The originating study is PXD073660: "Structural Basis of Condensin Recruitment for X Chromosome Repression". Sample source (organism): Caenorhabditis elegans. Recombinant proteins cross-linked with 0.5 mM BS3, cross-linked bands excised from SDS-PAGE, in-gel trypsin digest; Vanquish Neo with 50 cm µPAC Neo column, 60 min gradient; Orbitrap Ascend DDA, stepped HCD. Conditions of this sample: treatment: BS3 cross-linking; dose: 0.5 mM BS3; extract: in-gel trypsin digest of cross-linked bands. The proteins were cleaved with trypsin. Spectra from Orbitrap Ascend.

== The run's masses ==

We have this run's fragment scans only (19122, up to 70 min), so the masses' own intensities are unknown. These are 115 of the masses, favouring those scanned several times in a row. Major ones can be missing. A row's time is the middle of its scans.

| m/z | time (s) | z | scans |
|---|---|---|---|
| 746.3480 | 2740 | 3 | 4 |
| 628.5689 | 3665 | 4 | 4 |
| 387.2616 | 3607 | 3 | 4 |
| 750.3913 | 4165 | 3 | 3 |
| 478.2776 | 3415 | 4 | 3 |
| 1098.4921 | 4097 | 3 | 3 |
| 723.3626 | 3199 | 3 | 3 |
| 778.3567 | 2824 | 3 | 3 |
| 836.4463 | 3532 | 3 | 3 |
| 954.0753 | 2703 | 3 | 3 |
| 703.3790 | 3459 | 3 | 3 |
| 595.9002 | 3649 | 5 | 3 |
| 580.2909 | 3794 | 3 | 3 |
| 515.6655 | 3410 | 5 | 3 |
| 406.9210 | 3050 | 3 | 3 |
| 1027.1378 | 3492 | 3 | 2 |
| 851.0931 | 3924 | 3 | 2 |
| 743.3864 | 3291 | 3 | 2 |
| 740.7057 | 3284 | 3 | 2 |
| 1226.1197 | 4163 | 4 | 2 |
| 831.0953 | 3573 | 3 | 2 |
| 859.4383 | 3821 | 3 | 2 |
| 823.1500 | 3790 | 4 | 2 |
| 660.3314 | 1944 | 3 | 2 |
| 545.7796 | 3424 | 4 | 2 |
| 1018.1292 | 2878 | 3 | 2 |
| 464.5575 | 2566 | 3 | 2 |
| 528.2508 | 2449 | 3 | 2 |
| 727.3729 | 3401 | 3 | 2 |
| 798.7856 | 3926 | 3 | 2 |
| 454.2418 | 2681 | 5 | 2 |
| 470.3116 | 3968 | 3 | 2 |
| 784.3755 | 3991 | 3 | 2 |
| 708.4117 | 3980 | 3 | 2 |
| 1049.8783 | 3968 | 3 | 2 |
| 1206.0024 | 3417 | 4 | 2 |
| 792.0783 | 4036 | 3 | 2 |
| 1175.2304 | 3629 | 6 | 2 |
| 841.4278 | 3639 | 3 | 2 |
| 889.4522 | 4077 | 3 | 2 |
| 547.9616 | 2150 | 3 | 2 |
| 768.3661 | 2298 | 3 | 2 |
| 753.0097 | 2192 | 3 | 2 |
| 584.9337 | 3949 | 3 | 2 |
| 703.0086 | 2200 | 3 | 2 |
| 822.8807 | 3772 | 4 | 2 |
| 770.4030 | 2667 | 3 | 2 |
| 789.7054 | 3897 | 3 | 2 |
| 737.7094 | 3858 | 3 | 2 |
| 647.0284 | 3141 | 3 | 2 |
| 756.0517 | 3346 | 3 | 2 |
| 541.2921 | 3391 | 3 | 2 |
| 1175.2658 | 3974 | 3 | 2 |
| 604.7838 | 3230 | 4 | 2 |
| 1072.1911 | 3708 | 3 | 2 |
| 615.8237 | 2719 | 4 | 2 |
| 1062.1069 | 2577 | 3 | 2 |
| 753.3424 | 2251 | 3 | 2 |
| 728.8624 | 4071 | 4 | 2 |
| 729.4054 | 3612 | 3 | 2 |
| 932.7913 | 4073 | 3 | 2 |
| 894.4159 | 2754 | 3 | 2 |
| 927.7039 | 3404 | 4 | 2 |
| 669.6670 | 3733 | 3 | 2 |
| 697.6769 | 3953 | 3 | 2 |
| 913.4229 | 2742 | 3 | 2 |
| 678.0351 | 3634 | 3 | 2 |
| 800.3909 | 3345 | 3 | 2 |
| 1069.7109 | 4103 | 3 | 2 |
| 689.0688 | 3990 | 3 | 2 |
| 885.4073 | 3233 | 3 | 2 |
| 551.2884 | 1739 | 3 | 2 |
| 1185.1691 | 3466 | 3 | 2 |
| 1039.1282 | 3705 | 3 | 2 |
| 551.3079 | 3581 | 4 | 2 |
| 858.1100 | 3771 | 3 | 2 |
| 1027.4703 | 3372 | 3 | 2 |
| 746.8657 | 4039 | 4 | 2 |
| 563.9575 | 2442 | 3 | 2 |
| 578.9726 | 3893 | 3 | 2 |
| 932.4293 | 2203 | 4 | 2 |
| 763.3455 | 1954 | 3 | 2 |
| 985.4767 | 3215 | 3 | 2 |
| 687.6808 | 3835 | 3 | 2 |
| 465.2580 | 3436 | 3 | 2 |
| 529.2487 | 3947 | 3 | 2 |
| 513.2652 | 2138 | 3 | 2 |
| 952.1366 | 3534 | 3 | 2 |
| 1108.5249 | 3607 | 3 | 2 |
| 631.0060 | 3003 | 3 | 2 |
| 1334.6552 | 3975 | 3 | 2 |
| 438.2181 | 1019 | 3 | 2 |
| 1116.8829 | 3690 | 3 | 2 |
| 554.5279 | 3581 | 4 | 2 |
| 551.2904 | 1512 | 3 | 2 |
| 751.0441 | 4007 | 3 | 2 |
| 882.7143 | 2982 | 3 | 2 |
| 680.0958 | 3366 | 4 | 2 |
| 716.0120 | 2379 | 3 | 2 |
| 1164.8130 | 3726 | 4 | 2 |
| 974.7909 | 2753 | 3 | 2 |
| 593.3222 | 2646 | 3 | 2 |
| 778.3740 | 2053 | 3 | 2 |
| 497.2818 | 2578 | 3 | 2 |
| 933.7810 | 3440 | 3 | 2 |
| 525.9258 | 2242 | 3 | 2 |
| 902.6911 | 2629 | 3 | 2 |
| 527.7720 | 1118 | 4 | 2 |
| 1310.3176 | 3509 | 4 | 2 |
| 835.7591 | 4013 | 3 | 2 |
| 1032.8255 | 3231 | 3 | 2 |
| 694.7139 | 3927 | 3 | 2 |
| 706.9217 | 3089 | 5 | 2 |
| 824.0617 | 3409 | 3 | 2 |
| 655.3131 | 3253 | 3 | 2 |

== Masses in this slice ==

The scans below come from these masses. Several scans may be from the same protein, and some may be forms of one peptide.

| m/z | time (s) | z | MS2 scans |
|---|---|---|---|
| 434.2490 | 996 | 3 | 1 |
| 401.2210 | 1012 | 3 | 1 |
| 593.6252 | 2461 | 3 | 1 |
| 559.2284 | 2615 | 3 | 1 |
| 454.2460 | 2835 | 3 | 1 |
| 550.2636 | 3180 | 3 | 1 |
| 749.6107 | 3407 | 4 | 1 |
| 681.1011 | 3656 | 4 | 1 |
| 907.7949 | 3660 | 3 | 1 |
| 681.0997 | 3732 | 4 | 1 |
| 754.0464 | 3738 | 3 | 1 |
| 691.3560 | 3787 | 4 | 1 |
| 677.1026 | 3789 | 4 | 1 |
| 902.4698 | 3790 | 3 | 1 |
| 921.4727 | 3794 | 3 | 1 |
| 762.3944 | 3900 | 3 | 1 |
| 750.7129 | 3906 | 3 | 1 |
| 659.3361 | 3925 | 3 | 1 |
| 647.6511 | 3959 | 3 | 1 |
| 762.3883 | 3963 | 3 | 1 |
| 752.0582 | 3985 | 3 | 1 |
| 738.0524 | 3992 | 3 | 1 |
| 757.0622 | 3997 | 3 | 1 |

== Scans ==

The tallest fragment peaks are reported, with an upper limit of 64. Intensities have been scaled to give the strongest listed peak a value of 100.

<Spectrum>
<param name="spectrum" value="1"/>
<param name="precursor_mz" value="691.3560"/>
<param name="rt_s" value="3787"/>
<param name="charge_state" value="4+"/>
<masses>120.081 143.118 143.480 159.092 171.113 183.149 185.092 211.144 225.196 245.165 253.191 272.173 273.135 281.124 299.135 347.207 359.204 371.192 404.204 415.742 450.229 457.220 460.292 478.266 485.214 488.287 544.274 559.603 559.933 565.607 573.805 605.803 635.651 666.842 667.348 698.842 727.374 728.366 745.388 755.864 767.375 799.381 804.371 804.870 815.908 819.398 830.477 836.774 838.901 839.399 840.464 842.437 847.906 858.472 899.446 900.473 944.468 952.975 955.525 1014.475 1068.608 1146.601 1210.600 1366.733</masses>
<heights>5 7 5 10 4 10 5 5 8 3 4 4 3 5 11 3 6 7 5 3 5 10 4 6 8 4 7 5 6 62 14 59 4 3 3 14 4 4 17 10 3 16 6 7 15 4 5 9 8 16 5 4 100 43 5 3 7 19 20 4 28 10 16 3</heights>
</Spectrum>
Peak labels: 272.17: y2 | 359.20: y3 | 899.45: y7 | 450.23: y7++ | 1014.48: y8 | 1210.60: y10 | 605.80: y10++ | 404.20: y10+++ | 698.84: y11++ | 755.86: y12++ | 799.38: y13++ | 847.91: y14++ | 565.61: y14+++ | 952.98: y16++ | 635.65: y16+++ | 171.11: b2 | 488.29: b5 | 745.39: b7 | 858.47: b8 | 955.53: b9 | 1068.61: b10 | 1366.73: b13 | 1146.60: y10-CH4SO | 573.81: y10-CH4SO++ | 666.84: y11-CH4SO++ | 815.91: y14-CH4SO++ | 838.90: y14-H2O++ | 839.40: y14-NH3++ | 944.47: y16-NH3++ | 727.37: b7-H2O | 728.37: b7-NH3 | 840.46: b8-H2O | 143.12: a2 | 460.29: a5 | 830.48: a8 | 183.15: internal-IP-CO | 185.09: internal-PS | 211.14: internal-IP | 281.12: internal-PSN-H2O | 299.14: internal-PSN | 371.19: internal-LQE | 485.21: internal-PSNW | 120.08: immonium F | 159.09: immonium W | 667.35: y11-CH4SO++ isotope
Best candidate: GLGFLQEIPIPSNWPVDAM(ox)KH(cam)SPR
Assignment confidence: 35%
Alternatives: GLGFLQEIPIPSNWPVDAM(ox)K(cam)HSPR, probability 35%; something else, probability 30%
Protein: Condensin complex subunit capg-1 (capg-1, G5EFJ4), if the peptide is right

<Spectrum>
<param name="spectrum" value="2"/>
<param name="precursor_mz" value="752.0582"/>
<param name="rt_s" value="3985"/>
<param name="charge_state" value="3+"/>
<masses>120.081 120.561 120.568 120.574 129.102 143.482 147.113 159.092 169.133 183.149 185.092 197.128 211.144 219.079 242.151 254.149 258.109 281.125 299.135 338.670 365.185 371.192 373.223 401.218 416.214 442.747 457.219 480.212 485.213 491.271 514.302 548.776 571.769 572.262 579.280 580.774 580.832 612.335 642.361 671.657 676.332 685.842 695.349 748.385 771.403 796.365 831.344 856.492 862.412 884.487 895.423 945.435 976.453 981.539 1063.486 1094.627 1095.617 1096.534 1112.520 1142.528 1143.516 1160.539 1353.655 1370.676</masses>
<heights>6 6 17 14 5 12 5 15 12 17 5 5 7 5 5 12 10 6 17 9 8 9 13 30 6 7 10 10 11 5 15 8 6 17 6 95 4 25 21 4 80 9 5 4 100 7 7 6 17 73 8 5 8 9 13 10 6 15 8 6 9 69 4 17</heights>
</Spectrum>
Peak labels: 147.11: y1 | 365.19: y3 | 480.21: y4 | 579.28: y5 | 676.33: y6 | 338.67: y6++ | 862.41: y7 | 976.45: y8 | 1063.49: y9 | 1160.54: y10 | 580.77: y10++ | 1370.68: y12 | 685.84: y12++ | 197.13: b2 | 254.15: b3 | 401.22: b4 | 514.30: b5 | 642.36: b6 | 771.40: b7 | 884.49: b8 | 981.54: b9 | 1094.63: b10 | 129.10: y1-H2O | 416.21: y4-CH4SO | 612.34: y6-CH4SO | 1096.53: y10-CH4SO | 1142.53: y10-H2O | 1143.52: y10-NH3 | 548.78: y10-CH4SO++ | 571.77: y10-H2O++ | 572.26: y10-NH3++ | 1353.66: y12-NH3 | 169.13: a2 | 373.22: a4 | 856.49: a8 | 183.15: internal-IP-CO | 185.09: internal-PS | 211.14: internal-IP | 219.08: internal-AM(ox) | 242.15: internal-LQ | 258.11: internal-QE | 281.13: internal-PSN-H2O | 299.14: internal-PSN | 371.19: internal-LQE | 485.21: internal-PSNW | 695.35: internal-PIPSNW | 120.08: immonium F | 159.09: immonium W
Best candidate: (+26)-GLGFLQEIPIPSNWPVDAM(ox)K
Assignment confidence: 80%
Alternatives: something else, probability 20%
Protein: Condensin complex subunit capg-1 (capg-1, G5EFJ4), if the peptide is right

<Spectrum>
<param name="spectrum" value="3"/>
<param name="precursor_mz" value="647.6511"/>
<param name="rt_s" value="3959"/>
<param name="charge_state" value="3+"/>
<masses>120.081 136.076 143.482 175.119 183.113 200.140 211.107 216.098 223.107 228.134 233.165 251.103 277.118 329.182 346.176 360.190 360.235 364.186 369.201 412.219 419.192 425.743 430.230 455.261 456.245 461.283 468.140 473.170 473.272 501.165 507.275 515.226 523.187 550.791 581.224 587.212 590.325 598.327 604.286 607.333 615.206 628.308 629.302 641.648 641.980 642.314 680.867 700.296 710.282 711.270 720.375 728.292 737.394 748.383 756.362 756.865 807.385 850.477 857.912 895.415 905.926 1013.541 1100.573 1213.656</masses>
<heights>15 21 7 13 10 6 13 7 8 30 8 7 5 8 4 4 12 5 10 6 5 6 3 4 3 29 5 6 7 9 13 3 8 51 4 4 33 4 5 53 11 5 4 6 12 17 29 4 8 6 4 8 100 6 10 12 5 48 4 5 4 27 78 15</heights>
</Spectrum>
Peak labels: 175.12: y1 | 360.24: y3 | 461.28: y4 | 590.33: y5 | 737.39: y6 | 369.20: y6++ | 850.48: y7 | 425.74: y7++ | 1013.54: y8 | 507.28: y8++ | 1100.57: y9 | 550.79: y9++ | 1213.66: y10 | 607.33: y10++ | 680.87: y11++ | 756.36: y12++ | 228.13: b2 | 329.18: b3 | 430.23: b4 | 581.22: b5 | 728.29: b6 | 598.33: y10-H2O++ | 905.93: y15-NH3++ | 211.11: b2-NH3 | 412.22: b4-H2O | 710.28: b6-H2O | 711.27: b6-NH3 | 200.14: a2 | 700.30: a6 | 641.65: precursor-H2O+++ | 641.98: precursor-NH3+++ | 216.10: internal-NT | 223.11: internal-SY-CO | 251.10: internal-SY | 277.12: internal-FE | 346.18: internal-ISY-H2O | 364.19: internal-ISY | 468.14: internal-NTTC(triox) | 501.17: internal-TTC(triox)F | 120.08: immonium F | 136.08: immonium Y | 642.31: precursor-NH3+++ isotope | 756.87: y12++ isotope
Best candidate: INTTC(triox)FISYIFETGKR
Assignment confidence: 90%
Protein: Condensin complex subunit capg-1 (capg-1, G5EFJ4)

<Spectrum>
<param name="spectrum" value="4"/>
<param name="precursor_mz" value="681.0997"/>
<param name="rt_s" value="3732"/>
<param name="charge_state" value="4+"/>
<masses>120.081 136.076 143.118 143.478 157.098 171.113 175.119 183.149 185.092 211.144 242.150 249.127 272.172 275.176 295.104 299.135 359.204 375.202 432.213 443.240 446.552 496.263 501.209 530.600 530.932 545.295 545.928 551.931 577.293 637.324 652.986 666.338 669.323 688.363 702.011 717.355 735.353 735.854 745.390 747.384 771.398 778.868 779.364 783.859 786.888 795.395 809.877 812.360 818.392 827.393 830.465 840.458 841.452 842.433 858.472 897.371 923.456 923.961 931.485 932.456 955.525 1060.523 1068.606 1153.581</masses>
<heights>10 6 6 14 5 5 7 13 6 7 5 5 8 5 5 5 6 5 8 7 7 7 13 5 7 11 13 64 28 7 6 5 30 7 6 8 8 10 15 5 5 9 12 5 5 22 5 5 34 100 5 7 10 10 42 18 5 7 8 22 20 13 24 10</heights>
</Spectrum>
Peak labels: 175.12: y1 | 272.17: y2 | 359.20: y3 | 496.26: y4 | 771.40: y6 | 842.43: y7 | 1153.58: y10 | 577.29: y10++ | 735.35: y12++ | 778.87: y13++ | 827.39: y14++ | 551.93: y14+++ | 932.46: y16++ | 171.11: b2 | 375.20: b4 | 745.39: b7 | 858.47: b8 | 955.53: b9 | 1068.61: b10 | 545.30: y10-CH4SO++ | 669.32: y11-H2O++ | 795.40: y14-CH4SO++ | 818.39: y14-H2O++ | 923.46: y16-H2O++ | 840.46: b8-H2O | 841.45: b8-NH3 | 143.12: a2 | 157.10: internal-PS-CO | 183.15: internal-IP-CO | 185.09: internal-PS | 211.14: internal-IP | 242.15: internal-LQ | 299.14: internal-PSN | 501.21: internal-PSNW(ox) | 120.08: immonium F | 735.85: y12++ isotope | 779.36: y13++ isotope | 923.96: y16-H2O++ isotope
Best candidate: GLGFLQEIPIPSNW(ox)PVDAM(ox)KHSPR
Assignment confidence: 75%
Alternatives: something else, probability 25%
Protein: Condensin complex subunit capg-1 (capg-1, G5EFJ4), if the peptide is right

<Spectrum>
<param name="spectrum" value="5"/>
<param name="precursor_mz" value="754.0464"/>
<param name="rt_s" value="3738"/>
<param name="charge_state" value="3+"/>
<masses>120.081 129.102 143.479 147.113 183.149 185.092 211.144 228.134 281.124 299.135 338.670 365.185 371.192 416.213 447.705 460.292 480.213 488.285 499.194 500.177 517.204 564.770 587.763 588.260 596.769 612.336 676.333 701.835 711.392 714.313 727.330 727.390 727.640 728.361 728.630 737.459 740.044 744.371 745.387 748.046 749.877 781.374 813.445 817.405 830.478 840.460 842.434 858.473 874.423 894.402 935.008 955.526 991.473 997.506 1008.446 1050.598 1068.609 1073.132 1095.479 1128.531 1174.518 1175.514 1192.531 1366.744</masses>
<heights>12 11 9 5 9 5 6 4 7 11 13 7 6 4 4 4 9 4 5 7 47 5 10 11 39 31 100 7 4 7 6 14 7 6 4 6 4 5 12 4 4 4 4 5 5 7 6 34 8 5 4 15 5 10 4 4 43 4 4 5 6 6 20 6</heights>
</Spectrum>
Peak labels: 147.11: y1 | 365.19: y3 | 480.21: y4 | 676.33: y6 | 338.67: y6++ | 894.40: y7 | 447.71: y7++ | 1008.45: y8 | 1095.48: y9 | 1192.53: y10 | 596.77: y10++ | 701.84: y12++ | 228.13: b3 | 488.29: b5 | 745.39: b7 | 858.47: b8 | 955.53: b9 | 1068.61: b10 | 1366.74: b13 | 129.10: y1-H2O | 416.21: y4-CH4SO | 612.34: y6-CH4SO | 1128.53: y10-CH4SO | 1174.52: y10-H2O | 1175.51: y10-NH3 | 564.77: y10-CH4SO++ | 587.76: y10-H2O++ | 588.26: y10-NH3++ | 728.36: b7-NH3 | 840.46: b8-H2O | 1050.60: b10-H2O | 460.29: a5 | 830.48: a8 | 748.05: precursor-H2O+++ | 183.15: internal-IP-CO | 185.09: internal-PS | 211.14: internal-IP | 281.12: internal-PSN-H2O | 299.14: internal-PSN | 371.19: internal-LQE | 517.20: internal-PSNW(diox) | 120.08: immonium F
Best candidate: GLGFLQEIPIPSNW(diox)PVDAM(ox)K
Assignment confidence: 90%
Protein: Condensin complex subunit capg-1 (capg-1, G5EFJ4)

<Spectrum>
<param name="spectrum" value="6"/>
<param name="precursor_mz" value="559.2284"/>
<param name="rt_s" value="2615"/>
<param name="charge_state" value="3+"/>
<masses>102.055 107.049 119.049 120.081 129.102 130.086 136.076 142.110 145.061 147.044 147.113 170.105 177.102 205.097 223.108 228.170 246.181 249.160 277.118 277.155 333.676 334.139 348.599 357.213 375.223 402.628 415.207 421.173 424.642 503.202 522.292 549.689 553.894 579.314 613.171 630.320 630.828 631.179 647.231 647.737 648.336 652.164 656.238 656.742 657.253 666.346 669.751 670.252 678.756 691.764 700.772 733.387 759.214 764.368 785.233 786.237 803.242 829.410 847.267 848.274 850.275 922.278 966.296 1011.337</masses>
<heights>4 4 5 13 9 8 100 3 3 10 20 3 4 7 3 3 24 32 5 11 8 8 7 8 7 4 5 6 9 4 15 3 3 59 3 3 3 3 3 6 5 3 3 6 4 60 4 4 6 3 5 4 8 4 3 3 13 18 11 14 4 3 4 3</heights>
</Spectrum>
Peak labels: 147.11: y1 | 246.18: y2 | 375.22: y3 | 522.29: y4 | 579.31: y5 | 666.35: y6 | 333.68: y6++ | 829.41: y7 | 415.21: y7++ | 277.16: b2 | 847.27: b7 | 129.10: y1-H2O | 130.09: y1-NH3 | 228.17: y2-H2O | 357.21: y3-H2O | 648.34: y6-H2O | 249.16: a2 | 145.06: internal-SG | 177.10: internal-GF-CO | 205.10: internal-GF | 277.12: internal-FE | 334.14: internal-GFE | 421.17: internal-SGFE | 102.06: immonium E | 120.08: immonium F | 136.08: immonium Y
Best candidate: YLTTEGEYSGFEVK with an iron(III) ion in place of three protons (+52.911 Da) (unlocalised)
Assignment confidence: 90%
Protein: Condensin complex subunit capg-1 (capg-1, G5EFJ4)

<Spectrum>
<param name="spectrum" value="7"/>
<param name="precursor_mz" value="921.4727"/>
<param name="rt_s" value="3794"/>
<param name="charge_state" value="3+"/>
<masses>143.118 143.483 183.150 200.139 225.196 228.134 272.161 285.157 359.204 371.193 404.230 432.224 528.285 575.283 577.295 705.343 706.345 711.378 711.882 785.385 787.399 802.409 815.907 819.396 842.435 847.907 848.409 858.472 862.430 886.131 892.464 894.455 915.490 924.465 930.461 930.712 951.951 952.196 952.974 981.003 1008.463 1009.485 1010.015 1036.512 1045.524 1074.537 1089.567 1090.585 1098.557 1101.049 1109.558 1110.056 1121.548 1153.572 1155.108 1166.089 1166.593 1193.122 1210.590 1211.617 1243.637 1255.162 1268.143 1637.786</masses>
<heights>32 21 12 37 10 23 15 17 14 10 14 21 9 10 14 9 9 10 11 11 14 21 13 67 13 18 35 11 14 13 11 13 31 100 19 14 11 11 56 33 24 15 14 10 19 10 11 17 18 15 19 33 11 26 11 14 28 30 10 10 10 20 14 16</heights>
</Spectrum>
Peak labels: 359.20: y3 | 842.44: y7 | 1153.57: y10 | 577.30: y10++ | 1637.79: y14 | 819.40: y14++ | 924.47: y16++ | 981.00: y17++ | 1045.52: y18++ | 1109.56: y19++ | 1166.09: y20++ | 1268.14: y22++ | 228.13: b2 | 285.16: b3 | 432.22: b4 | 802.41: b7 | 915.49: b8 | 787.40: y14-CH4SO++ | 892.46: y16-CH4SO++ | 1036.51: y18-H2O++ | 1101.05: y19-NH3++ | 785.39: b7-NH3 | 200.14: a2 | 404.23: a4 | 371.19: internal-LQE | 1110.06: y19++ isotope | 1166.59: y20++ isotope
Best candidate: (cam)-GLGFLQEIPIPSNWPVDAM(ox)KHSPR
Assignment confidence: 30%
Alternatives: something else, probability 70%
Protein: Condensin complex subunit capg-1 (capg-1, G5EFJ4), if the peptide is right

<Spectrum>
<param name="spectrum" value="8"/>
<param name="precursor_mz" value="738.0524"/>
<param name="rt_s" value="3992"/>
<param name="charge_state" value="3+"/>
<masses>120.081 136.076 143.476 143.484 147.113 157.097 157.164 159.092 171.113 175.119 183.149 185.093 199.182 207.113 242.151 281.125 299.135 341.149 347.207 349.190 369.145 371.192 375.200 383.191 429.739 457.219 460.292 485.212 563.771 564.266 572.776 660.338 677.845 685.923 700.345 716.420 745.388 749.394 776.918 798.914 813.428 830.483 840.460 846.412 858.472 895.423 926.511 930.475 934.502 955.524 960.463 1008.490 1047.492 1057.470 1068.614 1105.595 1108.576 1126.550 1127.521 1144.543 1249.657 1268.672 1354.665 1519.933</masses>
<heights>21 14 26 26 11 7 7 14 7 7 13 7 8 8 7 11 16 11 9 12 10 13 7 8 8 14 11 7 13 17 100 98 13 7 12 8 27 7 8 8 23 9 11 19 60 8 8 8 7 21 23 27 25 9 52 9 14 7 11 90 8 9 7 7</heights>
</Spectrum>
Against scan 5, this peptide measures about 47.98 Da lighter. Shared peaks include that scan's b7, b8, b9, b10 and y1. Moved by the same mass, divided by the ion's charge: scan 5's y7 to 846.41, y8 to 960.46, y9 to 1047.49, y10 to 1144.54, y10++ to 572.78.
Peak labels: 147.11: y1 | 349.19: y3 | 660.34: y6 | 846.41: y7 | 960.46: y8 | 1047.49: y9 | 1144.54: y10 | 572.78: y10++ | 677.85: y12++ | 798.91: y14++ | 171.11: b2 | 375.20: b4 | 745.39: b7 | 858.47: b8 | 955.52: b9 | 1068.61: b10 | 1127.52: y10-NH3 | 563.77: y10-H2O++ | 564.27: y10-NH3++ | 840.46: b8-H2O | 347.21: a4 | 157.10: internal-PS-CO | 185.09: internal-PS | 242.15: internal-LQ | 281.13: internal-PSN-H2O | 299.14: internal-PSN | 371.19: internal-LQE | 383.19: internal-PVDA | 485.21: internal-PSNW | 120.08: immonium F | 159.09: immonium W
Best candidate: GLGFLQEIPIPSNWPVDAMK
Assignment confidence: 99%
Protein: Condensin complex subunit capg-1 (capg-1, G5EFJ4)

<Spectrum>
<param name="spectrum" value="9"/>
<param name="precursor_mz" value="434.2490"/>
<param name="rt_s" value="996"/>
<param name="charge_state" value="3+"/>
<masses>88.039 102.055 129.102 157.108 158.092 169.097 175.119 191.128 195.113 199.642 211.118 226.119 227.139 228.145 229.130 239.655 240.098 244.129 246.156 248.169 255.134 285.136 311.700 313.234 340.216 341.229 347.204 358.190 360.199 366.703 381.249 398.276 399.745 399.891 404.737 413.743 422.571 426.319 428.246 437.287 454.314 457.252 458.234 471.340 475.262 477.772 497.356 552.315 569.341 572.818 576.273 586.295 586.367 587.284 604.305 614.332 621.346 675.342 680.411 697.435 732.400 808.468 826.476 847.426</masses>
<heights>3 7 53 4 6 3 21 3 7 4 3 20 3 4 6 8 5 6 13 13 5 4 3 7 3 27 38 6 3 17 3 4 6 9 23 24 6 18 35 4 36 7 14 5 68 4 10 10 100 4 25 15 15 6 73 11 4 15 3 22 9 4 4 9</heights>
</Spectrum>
Peak labels: 175.12: y1 | 246.16: y2 | 347.20: y3 | 475.26: y4 | 604.31: y5 | 732.40: y6 | 366.70: y6++ | 847.43: y7 | 572.82: y10++ | 228.15: b2 | 341.23: b3 | 454.31: b4 | 569.34: b5 | 697.44: b6 | 826.48: b7 | 413.74: b7++ | 477.77: b8++ | 157.11: y1-H2O | 158.09: y1-NH3 | 229.13: y2-NH3 | 457.25: y4-H2O | 458.23: y4-NH3 | 586.30: y5-H2O | 358.19: y6-NH3++ | 211.12: b2-NH3 | 437.29: b4-NH3 | 552.32: b5-NH3 | 680.41: b6-NH3 | 340.22: b6-H2O++ | 808.47: b7-H2O | 404.74: b7-H2O++ | 313.23: a3 | 426.32: a4 | 428.25: precursor-H2O+++ | 244.13: internal-DK | 88.04: immonium D | 102.06: immonium E
Best candidate: RALLDKEQTAR
Assignment confidence: 99%
Protein: Condensin complex subunit capg-1 (capg-1, G5EFJ4)

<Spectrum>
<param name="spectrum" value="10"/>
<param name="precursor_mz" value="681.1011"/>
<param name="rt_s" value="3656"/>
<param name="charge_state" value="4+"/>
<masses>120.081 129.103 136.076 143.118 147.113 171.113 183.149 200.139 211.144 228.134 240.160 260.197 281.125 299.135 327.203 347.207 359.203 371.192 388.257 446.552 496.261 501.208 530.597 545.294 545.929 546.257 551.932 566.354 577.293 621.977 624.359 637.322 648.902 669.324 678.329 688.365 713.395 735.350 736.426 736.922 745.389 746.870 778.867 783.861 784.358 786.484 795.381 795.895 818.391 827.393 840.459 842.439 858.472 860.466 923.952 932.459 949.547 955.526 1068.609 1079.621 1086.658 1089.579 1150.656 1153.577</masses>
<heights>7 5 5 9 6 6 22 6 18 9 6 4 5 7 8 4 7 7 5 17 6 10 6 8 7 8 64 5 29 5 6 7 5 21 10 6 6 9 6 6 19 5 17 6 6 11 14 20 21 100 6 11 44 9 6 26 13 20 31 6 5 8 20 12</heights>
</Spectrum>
Relative to scan 5, this peptide measures about 461.26 Da heavier. Recurring here: that scan's b3, b7, b8, b9 and b10. Moved by the same mass, divided by the ion's charge: that scan's y7++ to 678.33 (y11++ here), y10++ to 827.39 (y14++ here), y12++ to 932.46 (y16++ here).
Peak labels: 359.20: y3 | 496.26: y4 | 624.36: y5 | 1153.58: y10 | 577.29: y10++ | 678.33: y11++ | 735.35: y12++ | 778.87: y13++ | 827.39: y14++ | 551.93: y14+++ | 932.46: y16++ | 621.98: y16+++ | 171.11: b2 | 228.13: b3 | 745.39: b7 | 858.47: b8 | 955.53: b9 | 1068.61: b10 | 1089.58: y10-CH4SO | 545.29: y10-CH4SO++ | 669.32: y11-H2O++ | 746.87: y13-CH4SO++ | 818.39: y14-H2O++ | 923.95: y16-NH3++ | 840.46: b8-H2O | 143.12: a2 | 200.14: a3 | 183.15: internal-IP-CO | 211.14: internal-IP | 281.13: internal-PSN-H2O | 299.14: internal-PSN | 371.19: internal-LQE | 501.21: internal-PSNW(ox) | 120.08: immonium F
Best candidate: GLGFLQEIPIPSNW(ox)PVDAM(ox)KHSPR
Assignment confidence: 90%
Protein: Condensin complex subunit capg-1 (capg-1, G5EFJ4)

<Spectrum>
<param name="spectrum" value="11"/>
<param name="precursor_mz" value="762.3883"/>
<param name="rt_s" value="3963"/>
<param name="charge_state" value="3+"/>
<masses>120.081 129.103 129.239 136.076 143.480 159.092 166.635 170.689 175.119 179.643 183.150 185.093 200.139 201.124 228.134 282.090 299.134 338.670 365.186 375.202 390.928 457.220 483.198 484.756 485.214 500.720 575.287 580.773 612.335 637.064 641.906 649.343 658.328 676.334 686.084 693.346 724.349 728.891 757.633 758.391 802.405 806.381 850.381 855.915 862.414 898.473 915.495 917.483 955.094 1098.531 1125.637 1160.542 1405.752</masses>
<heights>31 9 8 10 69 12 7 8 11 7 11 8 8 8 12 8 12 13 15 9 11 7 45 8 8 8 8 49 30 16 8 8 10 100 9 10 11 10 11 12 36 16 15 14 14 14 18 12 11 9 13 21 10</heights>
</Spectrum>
Peak labels: 365.19: y3 | 676.33: y6 | 338.67: y6++ | 862.41: y7 | 1160.54: y10 | 580.77: y10++ | 228.13: b3 | 375.20: b4 | 802.41: b7 | 915.50: b8 | 1125.64: b10 | 129.10: y1-H2O | 612.34: y6-CH4SO | 658.33: y6-H2O | 898.47: b8-NH3 | 1405.75: b13-H2O | 200.14: a3 | 185.09: internal-PS | 299.13: internal-PSN | 485.21: internal-PSNW | 575.29: internal-FLQE(cam) | 120.08: immonium F | 159.09: immonium W
Best candidate: GLGFLQE(cam)IPIPSNWPVDAM(ox)K
Assignment confidence: 35%
Alternatives: something else, probability 65%
Protein: Condensin complex subunit capg-1 (capg-1, G5EFJ4), if the peptide is right

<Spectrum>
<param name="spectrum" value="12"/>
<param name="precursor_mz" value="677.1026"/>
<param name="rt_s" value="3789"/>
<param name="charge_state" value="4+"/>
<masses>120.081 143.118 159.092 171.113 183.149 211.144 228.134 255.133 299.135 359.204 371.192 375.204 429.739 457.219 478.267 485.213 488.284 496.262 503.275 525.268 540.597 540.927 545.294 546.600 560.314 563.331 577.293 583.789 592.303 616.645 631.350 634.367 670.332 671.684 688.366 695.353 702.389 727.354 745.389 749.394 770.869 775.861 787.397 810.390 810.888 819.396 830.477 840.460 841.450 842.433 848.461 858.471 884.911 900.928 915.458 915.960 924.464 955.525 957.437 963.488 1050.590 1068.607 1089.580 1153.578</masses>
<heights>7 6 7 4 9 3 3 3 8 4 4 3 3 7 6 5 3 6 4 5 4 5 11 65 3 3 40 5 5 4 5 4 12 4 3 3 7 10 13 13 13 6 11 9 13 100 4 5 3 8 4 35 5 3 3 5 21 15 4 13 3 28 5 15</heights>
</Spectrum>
Against scan 10, this peptide measures about 15.99 Da lighter. Recurring here: scan 10's b7, b8, b9, b10, y3, y4, y10 and y10++. Shifted by that mass, divided by the ion's charge: scan 10's y11++ to 670.33, y12++ to 727.35, y13++ to 770.87, y14++ to 819.40, y14+++ to 546.60.
Peak labels: 359.20: y3 | 496.26: y4 | 842.43: y7 | 1153.58: y10 | 577.29: y10++ | 670.33: y11++ | 727.35: y12++ | 770.87: y13++ | 819.40: y14++ | 546.60: y14+++ | 924.46: y16++ | 616.65: y16+++ | 171.11: b2 | 228.13: b3 | 375.20: b4 | 488.28: b5 | 745.39: b7 | 858.47: b8 | 955.53: b9 | 1068.61: b10 | 1089.58: y10-CH4SO | 545.29: y10-CH4SO++ | 695.35: y12-CH4SO++ | 787.40: y14-CH4SO++ | 810.39: y14-H2O++ | 810.89: y14-NH3++ | 915.46: y16-H2O++ | 915.96: y16-NH3++ | 840.46: b8-H2O | 841.45: b8-NH3 | 1050.59: b10-H2O | 143.12: a2 | 830.48: a8 | 183.15: internal-IP-CO | 211.14: internal-IP | 299.14: internal-PSN | 371.19: internal-LQE | 485.21: internal-PSNW | 120.08: immonium F | 159.09: immonium W
Best candidate: GLGFLQEIPIPSNWPVDAM(ox)KHSPR
Assignment confidence: 99%
Protein: Condensin complex subunit capg-1 (capg-1, G5EFJ4)

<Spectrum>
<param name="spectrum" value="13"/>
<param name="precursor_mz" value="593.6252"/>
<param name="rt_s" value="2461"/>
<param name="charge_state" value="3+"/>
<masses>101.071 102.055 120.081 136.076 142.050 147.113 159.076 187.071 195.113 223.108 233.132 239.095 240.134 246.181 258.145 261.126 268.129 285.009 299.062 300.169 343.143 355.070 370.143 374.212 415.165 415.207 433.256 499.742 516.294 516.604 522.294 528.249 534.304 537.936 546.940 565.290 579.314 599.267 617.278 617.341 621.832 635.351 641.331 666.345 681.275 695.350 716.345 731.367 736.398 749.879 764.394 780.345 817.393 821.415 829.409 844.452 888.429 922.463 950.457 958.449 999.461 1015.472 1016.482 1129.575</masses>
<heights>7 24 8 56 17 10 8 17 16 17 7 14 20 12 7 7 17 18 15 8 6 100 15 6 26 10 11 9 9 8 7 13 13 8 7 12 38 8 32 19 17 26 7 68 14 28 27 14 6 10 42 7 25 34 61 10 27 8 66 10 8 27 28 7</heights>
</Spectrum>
Compared with scan 6, this peptide measures about 103.19 Da heavier. The peaks in common include scan 6's y1, y2, y4, y5, y6, y7 and y7++. Shifted by that mass: that scan's b7 to 950.46 (b8 here).
Peak labels: 147.11: y1 | 246.18: y2 | 522.29: y4 | 579.31: y5 | 666.35: y6 | 829.41: y7 | 415.21: y7++ | 958.45: y8 | 1015.47: y9 | 433.26: b3 | 534.30: b4 | 635.35: b5 | 764.39: b6 | 821.42: b7 | 950.46: b8 | 516.29: b4-H2O | 617.34: b5-H2O | 736.40: a6 | 922.46: a8 | 159.08: internal-EG-CO | 187.07: internal-EG | 102.06: immonium E | 120.08: immonium F | 136.08: immonium Y | 1016.48: y9 isotope
Best candidate: RYLTTEGEYSGFEVK
Assignment confidence: 99%
Protein: Condensin complex subunit capg-1 (capg-1, G5EFJ4)

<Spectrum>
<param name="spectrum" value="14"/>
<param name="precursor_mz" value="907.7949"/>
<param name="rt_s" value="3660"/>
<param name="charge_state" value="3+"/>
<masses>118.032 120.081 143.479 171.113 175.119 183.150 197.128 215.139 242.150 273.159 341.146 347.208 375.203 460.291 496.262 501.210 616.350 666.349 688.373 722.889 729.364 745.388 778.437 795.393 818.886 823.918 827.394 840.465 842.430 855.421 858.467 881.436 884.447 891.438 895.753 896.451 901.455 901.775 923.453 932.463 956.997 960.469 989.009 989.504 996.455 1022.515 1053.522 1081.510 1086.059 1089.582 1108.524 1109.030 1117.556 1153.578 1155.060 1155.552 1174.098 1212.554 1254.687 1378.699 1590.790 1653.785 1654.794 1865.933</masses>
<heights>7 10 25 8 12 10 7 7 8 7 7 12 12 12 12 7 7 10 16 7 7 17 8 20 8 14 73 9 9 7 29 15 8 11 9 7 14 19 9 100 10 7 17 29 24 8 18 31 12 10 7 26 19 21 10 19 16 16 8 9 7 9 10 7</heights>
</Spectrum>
Peak labels: 175.12: y1 | 496.26: y4 | 842.43: y7 | 1153.58: y10 | 1653.79: y14 | 827.39: y14++ | 932.46: y16++ | 989.01: y17++ | 1053.52: y18++ | 1117.56: y19++ | 1174.10: y20++ | 171.11: b2 | 375.20: b4 | 616.35: b6 | 745.39: b7 | 858.47: b8 | 778.44: y7-CH4SO | 1089.58: y10-CH4SO | 795.39: y14-CH4SO++ | 818.89: y14-NH3++ | 923.45: y16-H2O++ | 840.47: b8-H2O | 347.21: a4 | 197.13: internal-PV | 242.15: internal-LQ | 501.21: internal-PSNW(ox) | 120.08: immonium F | 989.50: y17++ isotope | 1654.79: y14 isotope
Best candidate: GLGFLQEIPIPSNW(ox)PVDAM(ox)KHSPR
Assignment confidence: 35%
Alternatives: something else, probability 65%
Protein: Condensin complex subunit capg-1 (capg-1, G5EFJ4), if the peptide is right

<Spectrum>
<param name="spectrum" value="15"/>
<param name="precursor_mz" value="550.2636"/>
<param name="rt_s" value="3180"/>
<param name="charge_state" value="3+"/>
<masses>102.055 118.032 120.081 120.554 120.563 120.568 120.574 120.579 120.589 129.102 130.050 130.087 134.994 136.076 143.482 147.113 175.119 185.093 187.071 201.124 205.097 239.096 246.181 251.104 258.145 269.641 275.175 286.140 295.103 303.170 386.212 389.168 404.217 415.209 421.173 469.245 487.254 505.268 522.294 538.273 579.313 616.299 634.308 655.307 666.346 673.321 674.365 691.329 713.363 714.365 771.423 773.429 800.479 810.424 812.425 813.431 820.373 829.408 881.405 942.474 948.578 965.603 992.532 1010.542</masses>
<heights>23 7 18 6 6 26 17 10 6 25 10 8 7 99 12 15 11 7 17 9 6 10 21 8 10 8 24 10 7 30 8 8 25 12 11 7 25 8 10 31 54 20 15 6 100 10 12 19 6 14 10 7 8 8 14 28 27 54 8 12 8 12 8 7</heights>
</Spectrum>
Compared with scan 6, the neutral mass is about 26.89 Da lighter. Recurring here: scan 6's y1, y2, y4, y5, y6, y7 and y7++. Shifted by that mass: that scan's b7 to 820.37.
Peak labels: 147.11: y1 | 246.18: y2 | 522.29: y4 | 579.31: y5 | 666.35: y6 | 829.41: y7 | 415.21: y7++ | 303.17: b2 | 404.22: b3 | 505.27: b4 | 634.31: b5 | 691.33: b6 | 820.37: b7 | 129.10: y1-H2O | 130.09: y1-NH3 | 487.25: b4-H2O | 616.30: b5-H2O | 673.32: b6-H2O | 275.18: a2 | 187.07: internal-EG | 205.10: internal-GF | 251.10: internal-YS | 389.17: internal-TTEG | 421.17: internal-SGFE | 102.06: immonium E | 120.08: immonium F | 136.08: immonium Y
Best candidate: (+26)-YLTTEGEYSGFEVK
Assignment confidence: 85%
Alternatives: something else, probability 15%
Protein: Condensin complex subunit capg-1 (capg-1, G5EFJ4)

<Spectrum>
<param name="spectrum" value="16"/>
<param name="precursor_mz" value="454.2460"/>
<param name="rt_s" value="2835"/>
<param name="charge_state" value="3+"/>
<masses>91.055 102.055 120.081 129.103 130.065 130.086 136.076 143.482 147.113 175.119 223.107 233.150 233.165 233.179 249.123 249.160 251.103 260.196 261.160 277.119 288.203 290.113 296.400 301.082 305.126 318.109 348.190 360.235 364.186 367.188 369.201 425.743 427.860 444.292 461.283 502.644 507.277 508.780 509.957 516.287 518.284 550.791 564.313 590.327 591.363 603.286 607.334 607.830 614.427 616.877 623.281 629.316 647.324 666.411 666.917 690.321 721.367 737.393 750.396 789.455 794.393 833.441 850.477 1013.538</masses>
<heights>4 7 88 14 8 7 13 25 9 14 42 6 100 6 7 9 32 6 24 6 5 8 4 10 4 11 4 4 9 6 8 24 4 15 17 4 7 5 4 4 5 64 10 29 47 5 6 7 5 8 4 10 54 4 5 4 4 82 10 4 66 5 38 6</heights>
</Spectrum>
Relative to scan 3, the neutral mass is about 580.22 Da lighter. Recurring here: that scan's y6, y6++, y7, y7++, y8, y8++, y9++ and y10++.
Peak labels: 175.12: y1 | 360.24: y3 | 461.28: y4 | 590.33: y5 | 737.39: y6 | 369.20: y6++ | 850.48: y7 | 425.74: y7++ | 1013.54: y8 | 507.28: y8++ | 550.79: y9++ | 607.33: y10++ | 261.16: b2 | 348.19: b3 | 233.17: a2 | 223.11: internal-SY-CO | 249.12: internal-FE-CO | 251.10: internal-SY | 277.12: internal-FE | 364.19: internal-ISY | 102.06: immonium E | 120.08: immonium F | 136.08: immonium Y
Best candidate: FISYIFETGKR
Assignment confidence: 99%
Protein: Condensin complex subunit capg-1 (capg-1, G5EFJ4)

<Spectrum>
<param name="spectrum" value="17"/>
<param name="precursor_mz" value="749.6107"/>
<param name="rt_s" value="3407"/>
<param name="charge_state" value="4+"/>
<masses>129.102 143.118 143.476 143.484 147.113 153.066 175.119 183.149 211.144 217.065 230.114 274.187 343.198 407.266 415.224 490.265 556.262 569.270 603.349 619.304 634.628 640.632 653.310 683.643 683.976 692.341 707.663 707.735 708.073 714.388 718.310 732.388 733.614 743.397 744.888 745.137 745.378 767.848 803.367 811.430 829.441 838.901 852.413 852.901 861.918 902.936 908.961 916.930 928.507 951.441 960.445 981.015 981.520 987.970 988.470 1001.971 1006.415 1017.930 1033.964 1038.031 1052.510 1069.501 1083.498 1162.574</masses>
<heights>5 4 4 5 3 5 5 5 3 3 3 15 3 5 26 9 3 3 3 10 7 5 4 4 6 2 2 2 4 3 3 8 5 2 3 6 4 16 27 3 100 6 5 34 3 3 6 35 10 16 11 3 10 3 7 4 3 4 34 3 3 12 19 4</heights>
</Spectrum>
Peak labels: 175.12: y1 | 274.19: y2 | 490.27: y4 | 619.30: y5 | 732.39: y6 | 829.44: y7 | 415.22: y7++ | 928.51: y8 | 1162.57: y10 | 718.31: b11++ | 767.85: b12++ | 803.37: b13++ | 852.90: b14++ | 916.93: b15++ | 960.45: b16++ | 640.63: b16+++ | 1033.96: b17++ | 1083.50: b18++ | 811.43: y7-H2O | 951.44: b16-H2O++ | 183.15: internal-PL-CO | 211.14: internal-PL | 556.26: internal-PLETD
Best candidate: SC(cam)RDTAWEC(cam)RLVAVQSM(ox)VPLETDVR with an M+1 precursor
Assignment confidence: 99%
Protein: Condensin complex subunit capg-1 (capg-1, G5EFJ4)

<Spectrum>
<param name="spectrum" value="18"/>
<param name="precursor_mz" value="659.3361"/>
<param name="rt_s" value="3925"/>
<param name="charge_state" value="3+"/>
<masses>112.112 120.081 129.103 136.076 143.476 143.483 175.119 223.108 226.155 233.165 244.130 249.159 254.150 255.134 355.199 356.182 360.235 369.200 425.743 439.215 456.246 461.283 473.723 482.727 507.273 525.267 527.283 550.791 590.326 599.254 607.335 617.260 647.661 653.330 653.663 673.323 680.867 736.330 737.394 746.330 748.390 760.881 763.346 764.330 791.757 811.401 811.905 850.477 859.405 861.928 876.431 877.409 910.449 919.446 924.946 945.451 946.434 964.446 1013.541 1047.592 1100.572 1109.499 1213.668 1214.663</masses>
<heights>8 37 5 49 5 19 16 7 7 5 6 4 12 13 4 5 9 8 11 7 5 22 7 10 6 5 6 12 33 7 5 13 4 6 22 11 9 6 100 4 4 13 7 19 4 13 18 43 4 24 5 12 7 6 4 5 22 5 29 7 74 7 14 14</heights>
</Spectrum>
Against scan 3, the neutral mass is about 35.05 Da heavier. Recurring here: that scan's y7++, y8, y8++, y9, y9++, y10, y10++ and y11++. Shifted by that mass: that scan's b6 to 763.35.
Peak labels: 175.12: y1 | 360.24: y3 | 461.28: y4 | 590.33: y5 | 737.39: y6 | 369.20: y6++ | 850.48: y7 | 425.74: y7++ | 1013.54: y8 | 507.27: y8++ | 1100.57: y9 | 550.79: y9++ | 1213.67: y10 | 607.34: y10++ | 680.87: y11++ | 760.88: y12++ | 811.40: y13++ | 861.93: y14++ | 254.15: b2 | 355.20: b3 | 456.25: b4 | 763.35: b6 | 876.43: b7 | 439.22: b4-NH3 | 599.25: b5-NH3 | 859.41: b7-NH3 | 945.45: b8-H2O | 946.43: b8-NH3 | 1109.50: b9-NH3 | 112.11: a1 | 226.16: a2 | 653.33: precursor-H2O+++ | 653.66: precursor-NH3+++ | 120.08: immonium F | 136.08: immonium Y | 811.91: y13++ isotope | 1214.66: y10 isotope
Best candidate: (+26)-INTTC(cam)FISYIFETGKR
Assignment confidence: 80%
Alternatives: something else, probability 20%
Protein: Condensin complex subunit capg-1 (capg-1, G5EFJ4), if the peptide is right

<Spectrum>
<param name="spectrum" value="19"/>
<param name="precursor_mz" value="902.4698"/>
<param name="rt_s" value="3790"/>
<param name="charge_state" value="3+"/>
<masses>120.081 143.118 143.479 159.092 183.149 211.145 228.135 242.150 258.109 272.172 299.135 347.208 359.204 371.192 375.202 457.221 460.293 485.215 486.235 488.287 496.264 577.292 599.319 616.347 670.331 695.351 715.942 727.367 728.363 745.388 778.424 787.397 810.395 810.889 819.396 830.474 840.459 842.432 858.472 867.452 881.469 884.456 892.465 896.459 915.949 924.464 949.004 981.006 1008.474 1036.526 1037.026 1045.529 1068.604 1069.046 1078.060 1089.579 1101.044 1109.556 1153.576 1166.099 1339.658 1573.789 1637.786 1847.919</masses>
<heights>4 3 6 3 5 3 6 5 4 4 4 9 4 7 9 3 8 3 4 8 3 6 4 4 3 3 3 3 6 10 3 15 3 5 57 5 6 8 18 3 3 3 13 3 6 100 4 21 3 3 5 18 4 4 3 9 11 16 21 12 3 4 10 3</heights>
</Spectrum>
The same neutral mass as scan 12, at another charge and at about the same time. Recurring here: scan 12's y3, y4, y7, y10, y10++, y11++, y14++ and y16++.
Peak labels: 272.17: y2 | 359.20: y3 | 496.26: y4 | 842.43: y7 | 1153.58: y10 | 577.29: y10++ | 1339.66: y11 | 670.33: y11++ | 1637.79: y14 | 819.40: y14++ | 1847.92: y16 | 924.46: y16++ | 981.01: y17++ | 1045.53: y18++ | 1109.56: y19++ | 1166.10: y20++ | 228.14: b3 | 375.20: b4 | 488.29: b5 | 616.35: b6 | 745.39: b7 | 858.47: b8 | 1068.60: b10 | 1089.58: y10-CH4SO | 1573.79: y14-CH4SO | 787.40: y14-CH4SO++ | 810.40: y14-H2O++ | 810.89: y14-NH3++ | 892.47: y16-CH4SO++ | 915.95: y16-NH3++ | 949.00: y17-CH4SO++ | 1036.53: y18-H2O++ | 1101.04: y19-NH3++ | 599.32: b6-NH3 | 728.36: b7-NH3 | 840.46: b8-H2O | 143.12: a2 | 347.21: a4 | 460.29: a5 | 830.47: a8 | 896.46: precursor-H2O+++ | 183.15: internal-IP-CO | 211.15: internal-IP | 242.15: internal-LQ | 258.11: internal-QE | 299.14: internal-PSN | 371.19: internal-LQE | 485.22: internal-PSNW | 695.35: internal-PIPSNW | 120.08: immonium F | 159.09: immonium W | 1037.03: y18-H2O++ isotope
Best candidate: GLGFLQEIPIPSNWPVDAM(ox)KHSPR
Assignment confidence: 99%
Protein: Condensin complex subunit capg-1 (capg-1, G5EFJ4)

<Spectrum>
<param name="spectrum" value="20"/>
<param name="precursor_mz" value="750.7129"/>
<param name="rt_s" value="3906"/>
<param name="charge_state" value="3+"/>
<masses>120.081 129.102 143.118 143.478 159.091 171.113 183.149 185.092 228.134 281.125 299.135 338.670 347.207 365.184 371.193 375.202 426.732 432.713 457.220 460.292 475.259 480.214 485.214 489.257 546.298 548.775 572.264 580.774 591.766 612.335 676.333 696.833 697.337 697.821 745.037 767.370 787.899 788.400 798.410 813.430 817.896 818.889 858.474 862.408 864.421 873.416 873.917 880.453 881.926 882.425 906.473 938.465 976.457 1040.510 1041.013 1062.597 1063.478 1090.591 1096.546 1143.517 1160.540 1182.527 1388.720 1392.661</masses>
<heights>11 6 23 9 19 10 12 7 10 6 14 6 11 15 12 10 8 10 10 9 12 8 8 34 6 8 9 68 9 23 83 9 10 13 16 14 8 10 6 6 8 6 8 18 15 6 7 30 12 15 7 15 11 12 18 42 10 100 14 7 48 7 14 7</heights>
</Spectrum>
Compared with scan 5, the neutral mass is about 10.00 Da lighter. The peaks in common include that scan's b3, y3, y4, y6 and y6++.
Peak labels: 365.18: y3 | 480.21: y4 | 676.33: y6 | 338.67: y6++ | 862.41: y7 | 976.46: y8 | 1063.48: y9 | 1160.54: y10 | 580.77: y10++ | 817.90: y14++ | 881.93: y15++ | 938.47: y16++ | 1040.51: y18++ | 171.11: b2 | 228.13: b3 | 375.20: b4 | 767.37: b7 | 880.45: b8 | 1090.59: b10 | 1388.72: b13 | 129.10: y1-H2O | 612.34: y6-CH4SO | 798.41: y7-CH4SO | 1096.55: y10-CH4SO | 1143.52: y10-NH3 | 548.78: y10-CH4SO++ | 572.26: y10-NH3++ | 873.42: y15-NH3++ | 906.47: y16-CH4SO++ | 143.12: a2 | 347.21: a4 | 1062.60: a10 | 745.04: precursor-NH3+++ | 185.09: internal-PS | 281.13: internal-PSN-H2O | 299.14: internal-PSN | 485.21: internal-PSNW | 120.08: immonium F | 159.09: immonium W | 873.92: y15-NH3++ isotope | 882.43: y15++ isotope | 1041.01: y18++ isotope
Best candidate: GLGFLQEIPIPSNWPVDAM(ox)K and a sodium ion in place of a proton (+21.982 Da), position not fixed by the fragments
Assignment confidence: 90%
Protein: Condensin complex subunit capg-1 (capg-1, G5EFJ4)

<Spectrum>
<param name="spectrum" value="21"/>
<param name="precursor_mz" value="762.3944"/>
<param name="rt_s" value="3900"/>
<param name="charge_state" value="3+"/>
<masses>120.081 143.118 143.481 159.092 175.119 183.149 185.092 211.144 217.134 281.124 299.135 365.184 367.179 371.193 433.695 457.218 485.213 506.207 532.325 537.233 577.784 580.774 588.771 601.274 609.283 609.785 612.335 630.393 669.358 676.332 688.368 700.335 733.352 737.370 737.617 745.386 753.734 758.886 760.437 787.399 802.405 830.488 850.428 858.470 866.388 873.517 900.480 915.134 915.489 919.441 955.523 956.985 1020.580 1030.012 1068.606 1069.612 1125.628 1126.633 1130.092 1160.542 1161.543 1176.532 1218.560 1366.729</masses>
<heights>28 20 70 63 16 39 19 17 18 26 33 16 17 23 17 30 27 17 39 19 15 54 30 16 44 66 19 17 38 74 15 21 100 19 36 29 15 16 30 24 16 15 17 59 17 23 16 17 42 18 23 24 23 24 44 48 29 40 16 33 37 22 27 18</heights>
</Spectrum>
Peak labels: 365.18: y3 | 537.23: y4 | 733.35: y6 | 367.18: y6++ | 609.28: y10++ | 745.39: b7 | 858.47: b8 | 955.52: b9 | 1068.61: b10 | 1366.73: b13 | 669.36: y6-CH4SO | 143.12: a2 | 281.12: internal-PSN-H2O | 299.14: internal-PSN | 371.19: internal-LQE | 485.21: internal-PSNW | 120.08: immonium F | 159.09: immonium W | 609.79: y10++ isotope | 1069.61: b10 isotope
Best candidate: GLGFLQEIPIPSNWPVD(cam)AM(ox)K
Assignment confidence: 40%
Alternatives: something else, probability 60%
Protein: Condensin complex subunit capg-1 (capg-1, G5EFJ4), if the peptide is right

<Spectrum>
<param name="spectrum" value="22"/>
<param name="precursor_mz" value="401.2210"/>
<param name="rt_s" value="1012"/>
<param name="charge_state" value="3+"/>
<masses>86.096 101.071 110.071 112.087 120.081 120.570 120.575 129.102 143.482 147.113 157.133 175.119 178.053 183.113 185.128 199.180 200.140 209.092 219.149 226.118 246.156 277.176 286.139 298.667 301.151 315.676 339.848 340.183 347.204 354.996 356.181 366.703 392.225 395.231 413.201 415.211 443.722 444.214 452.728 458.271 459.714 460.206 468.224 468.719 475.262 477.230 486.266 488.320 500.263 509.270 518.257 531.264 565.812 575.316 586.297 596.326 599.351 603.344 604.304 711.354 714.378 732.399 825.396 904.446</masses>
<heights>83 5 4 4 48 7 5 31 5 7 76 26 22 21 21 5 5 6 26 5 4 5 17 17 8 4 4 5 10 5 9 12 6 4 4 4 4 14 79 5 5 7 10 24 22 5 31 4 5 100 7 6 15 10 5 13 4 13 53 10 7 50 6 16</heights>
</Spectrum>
Against scan 9, the neutral mass is about 99.08 Da lighter. Shared peaks include that scan's y1, y2, y3, y4, y5, y6 and y6++.
Peak labels: 175.12: y1 | 246.16: y2 | 347.20: y3 | 475.26: y4 | 604.30: y5 | 732.40: y6 | 366.70: y6++ | 904.45: y7 | 452.73: y7++ | 509.27: y8++ | 339.85: y8+++ | 565.81: y9++ | 185.13: b2 | 586.30: y5-H2O | 443.72: y7-H2O++ | 444.21: y7-NH3++ | 500.26: y8-H2O++ | 157.13: a2 | 286.14: internal-LD(cam) | 301.15: internal-D(cam)K | 86.10: immonium L/I | 101.07: immonium Q | 112.09: immonium R-NH3 | 340.18: y8+++ isotope
Best candidate: ALLD(cam)KEQTAR
Assignment confidence: 90%
Protein: Condensin complex subunit capg-1 (capg-1, G5EFJ4)

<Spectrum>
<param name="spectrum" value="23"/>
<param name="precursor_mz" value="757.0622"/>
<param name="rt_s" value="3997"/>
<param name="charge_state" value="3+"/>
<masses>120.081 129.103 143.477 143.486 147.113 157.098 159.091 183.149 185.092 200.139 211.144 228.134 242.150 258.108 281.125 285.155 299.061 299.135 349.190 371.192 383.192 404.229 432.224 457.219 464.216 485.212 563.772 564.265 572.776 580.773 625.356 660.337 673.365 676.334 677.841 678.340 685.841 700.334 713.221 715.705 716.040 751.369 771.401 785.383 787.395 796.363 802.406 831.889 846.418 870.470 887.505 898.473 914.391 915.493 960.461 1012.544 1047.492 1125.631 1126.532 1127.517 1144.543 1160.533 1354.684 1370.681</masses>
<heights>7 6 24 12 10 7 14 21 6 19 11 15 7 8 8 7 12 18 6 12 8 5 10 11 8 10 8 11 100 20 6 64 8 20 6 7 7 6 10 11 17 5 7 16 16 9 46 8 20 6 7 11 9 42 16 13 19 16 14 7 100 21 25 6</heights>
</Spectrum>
Compared with scan 8, this peptide measures about 57.03 Da heavier. Recurring here: that scan's y3, y6, y7, y8, y9, y10, y10++ and y12++. Shifted by that mass: scan 8's b4 to 432.22, b7 to 802.41, b8 to 915.49, b9 to 1012.54, b10 to 1125.63.
Peak labels: 147.11: y1 | 349.19: y3 | 464.22: y4 | 660.34: y6 | 846.42: y7 | 960.46: y8 | 1047.49: y9 | 1144.54: y10 | 572.78: y10++ | 1354.68: y12 | 677.84: y12++ | 228.13: b2 | 285.16: b3 | 432.22: b4 | 673.37: b6 | 802.41: b7 | 915.49: b8 | 1012.54: b9 | 1125.63: b10 | 129.10: y1-H2O | 1126.53: y10-H2O | 1127.52: y10-NH3 | 563.77: y10-H2O++ | 564.27: y10-NH3++ | 785.38: b7-NH3 | 898.47: b8-NH3 | 200.14: a2 | 404.23: a4 | 157.10: internal-PS-CO | 183.15: internal-IP-CO | 185.09: internal-PS | 211.14: internal-IP | 242.15: internal-LQ | 258.11: internal-QE | 281.13: internal-PSN-H2O | 299.14: internal-PSN | 371.19: internal-LQE | 383.19: internal-PVDA | 485.21: internal-PSNW | 120.08: immonium F | 159.09: immonium W | 678.34: y12++ isotope
Best candidate: (cam)-GLGFLQEIPIPSNWPVDAMK
Assignment confidence: 55%
Alternatives: something else, probability 45%
Protein: Condensin complex subunit capg-1 (capg-1, G5EFJ4), if the peptide is right

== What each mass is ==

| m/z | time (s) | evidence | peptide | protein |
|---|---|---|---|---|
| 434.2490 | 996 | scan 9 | RALLDKEQTAR | capg-1 |
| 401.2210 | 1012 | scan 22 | ALLD(cam)KEQTAR | capg-1 |
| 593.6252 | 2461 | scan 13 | RYLTTEGEYSGFEVK | capg-1 |
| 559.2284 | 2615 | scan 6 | YLTTEGEYSGFEVK and an iron(III) ion in place of three protons (+52.911 Da), position not fixed by the fragments | capg-1 |
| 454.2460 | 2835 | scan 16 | FISYIFETGKR | capg-1 |
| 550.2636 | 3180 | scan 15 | (+26)-YLTTEGEYSGFEVK | capg-1 |
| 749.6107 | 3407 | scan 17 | SC(cam)RDTAWEC(cam)RLVAVQSM(ox)VPLETDVR with an M+1 precursor | capg-1 |
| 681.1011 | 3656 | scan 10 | GLGFLQEIPIPSNW(ox)PVDAM(ox)KHSPR | capg-1 |
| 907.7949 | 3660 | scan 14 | GLGFLQEIPIPSNW(ox)PVDAM(ox)KHSPR (only a guess) | capg-1, if the peptide is right |
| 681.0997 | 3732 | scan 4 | GLGFLQEIPIPSNW(ox)PVDAM(ox)KHSPR (uncertain) | capg-1, if the peptide is right |
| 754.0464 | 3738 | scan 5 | GLGFLQEIPIPSNW(diox)PVDAM(ox)K | capg-1 |
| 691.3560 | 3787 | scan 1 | GLGFLQEIPIPSNWPVDAM(ox)KH(cam)SPR (only a guess) | capg-1, if the peptide is right |
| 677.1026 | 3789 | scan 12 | GLGFLQEIPIPSNWPVDAM(ox)KHSPR | capg-1 |
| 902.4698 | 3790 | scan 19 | GLGFLQEIPIPSNWPVDAM(ox)KHSPR | capg-1 |
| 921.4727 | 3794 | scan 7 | (cam)-GLGFLQEIPIPSNWPVDAM(ox)KHSPR (only a guess) | capg-1, if the peptide is right |
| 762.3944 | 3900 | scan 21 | GLGFLQEIPIPSNWPVD(cam)AM(ox)K (only a guess) | capg-1, if the peptide is right |
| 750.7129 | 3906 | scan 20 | GLGFLQEIPIPSNWPVDAM(ox)K with a sodium ion in place of a proton (+21.982 Da); the site is not settled | capg-1 |
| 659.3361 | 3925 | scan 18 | (+26)-INTTC(cam)FISYIFETGKR (uncertain) | capg-1, if the peptide is right |
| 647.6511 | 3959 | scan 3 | INTTC(triox)FISYIFETGKR | capg-1 |
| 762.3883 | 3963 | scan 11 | GLGFLQE(cam)IPIPSNWPVDAM(ox)K (only a guess) | capg-1, if the peptide is right |
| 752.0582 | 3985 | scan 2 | (+26)-GLGFLQEIPIPSNWPVDAM(ox)K (uncertain) | capg-1, if the peptide is right |
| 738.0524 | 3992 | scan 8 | GLGFLQEIPIPSNWPVDAMK | capg-1 |
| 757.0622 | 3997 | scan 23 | (cam)-GLGFLQEIPIPSNWPVDAMK (uncertain) | capg-1, if the peptide is right |

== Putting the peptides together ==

- Scans 3, 5, 6, 8, 9, 10, 12, 13, 15, 16, 17, 19, 20 and 22: 9 peptides of Condensin complex subunit capg-1 (capg-1, G5EFJ4). These scans cover residues 197-226, 237-247, 253-276 and 282-306 of its 1153 residues. Scans 1, 2, 4, 7, 11, 14, 18, 21 and 23 may belong here too.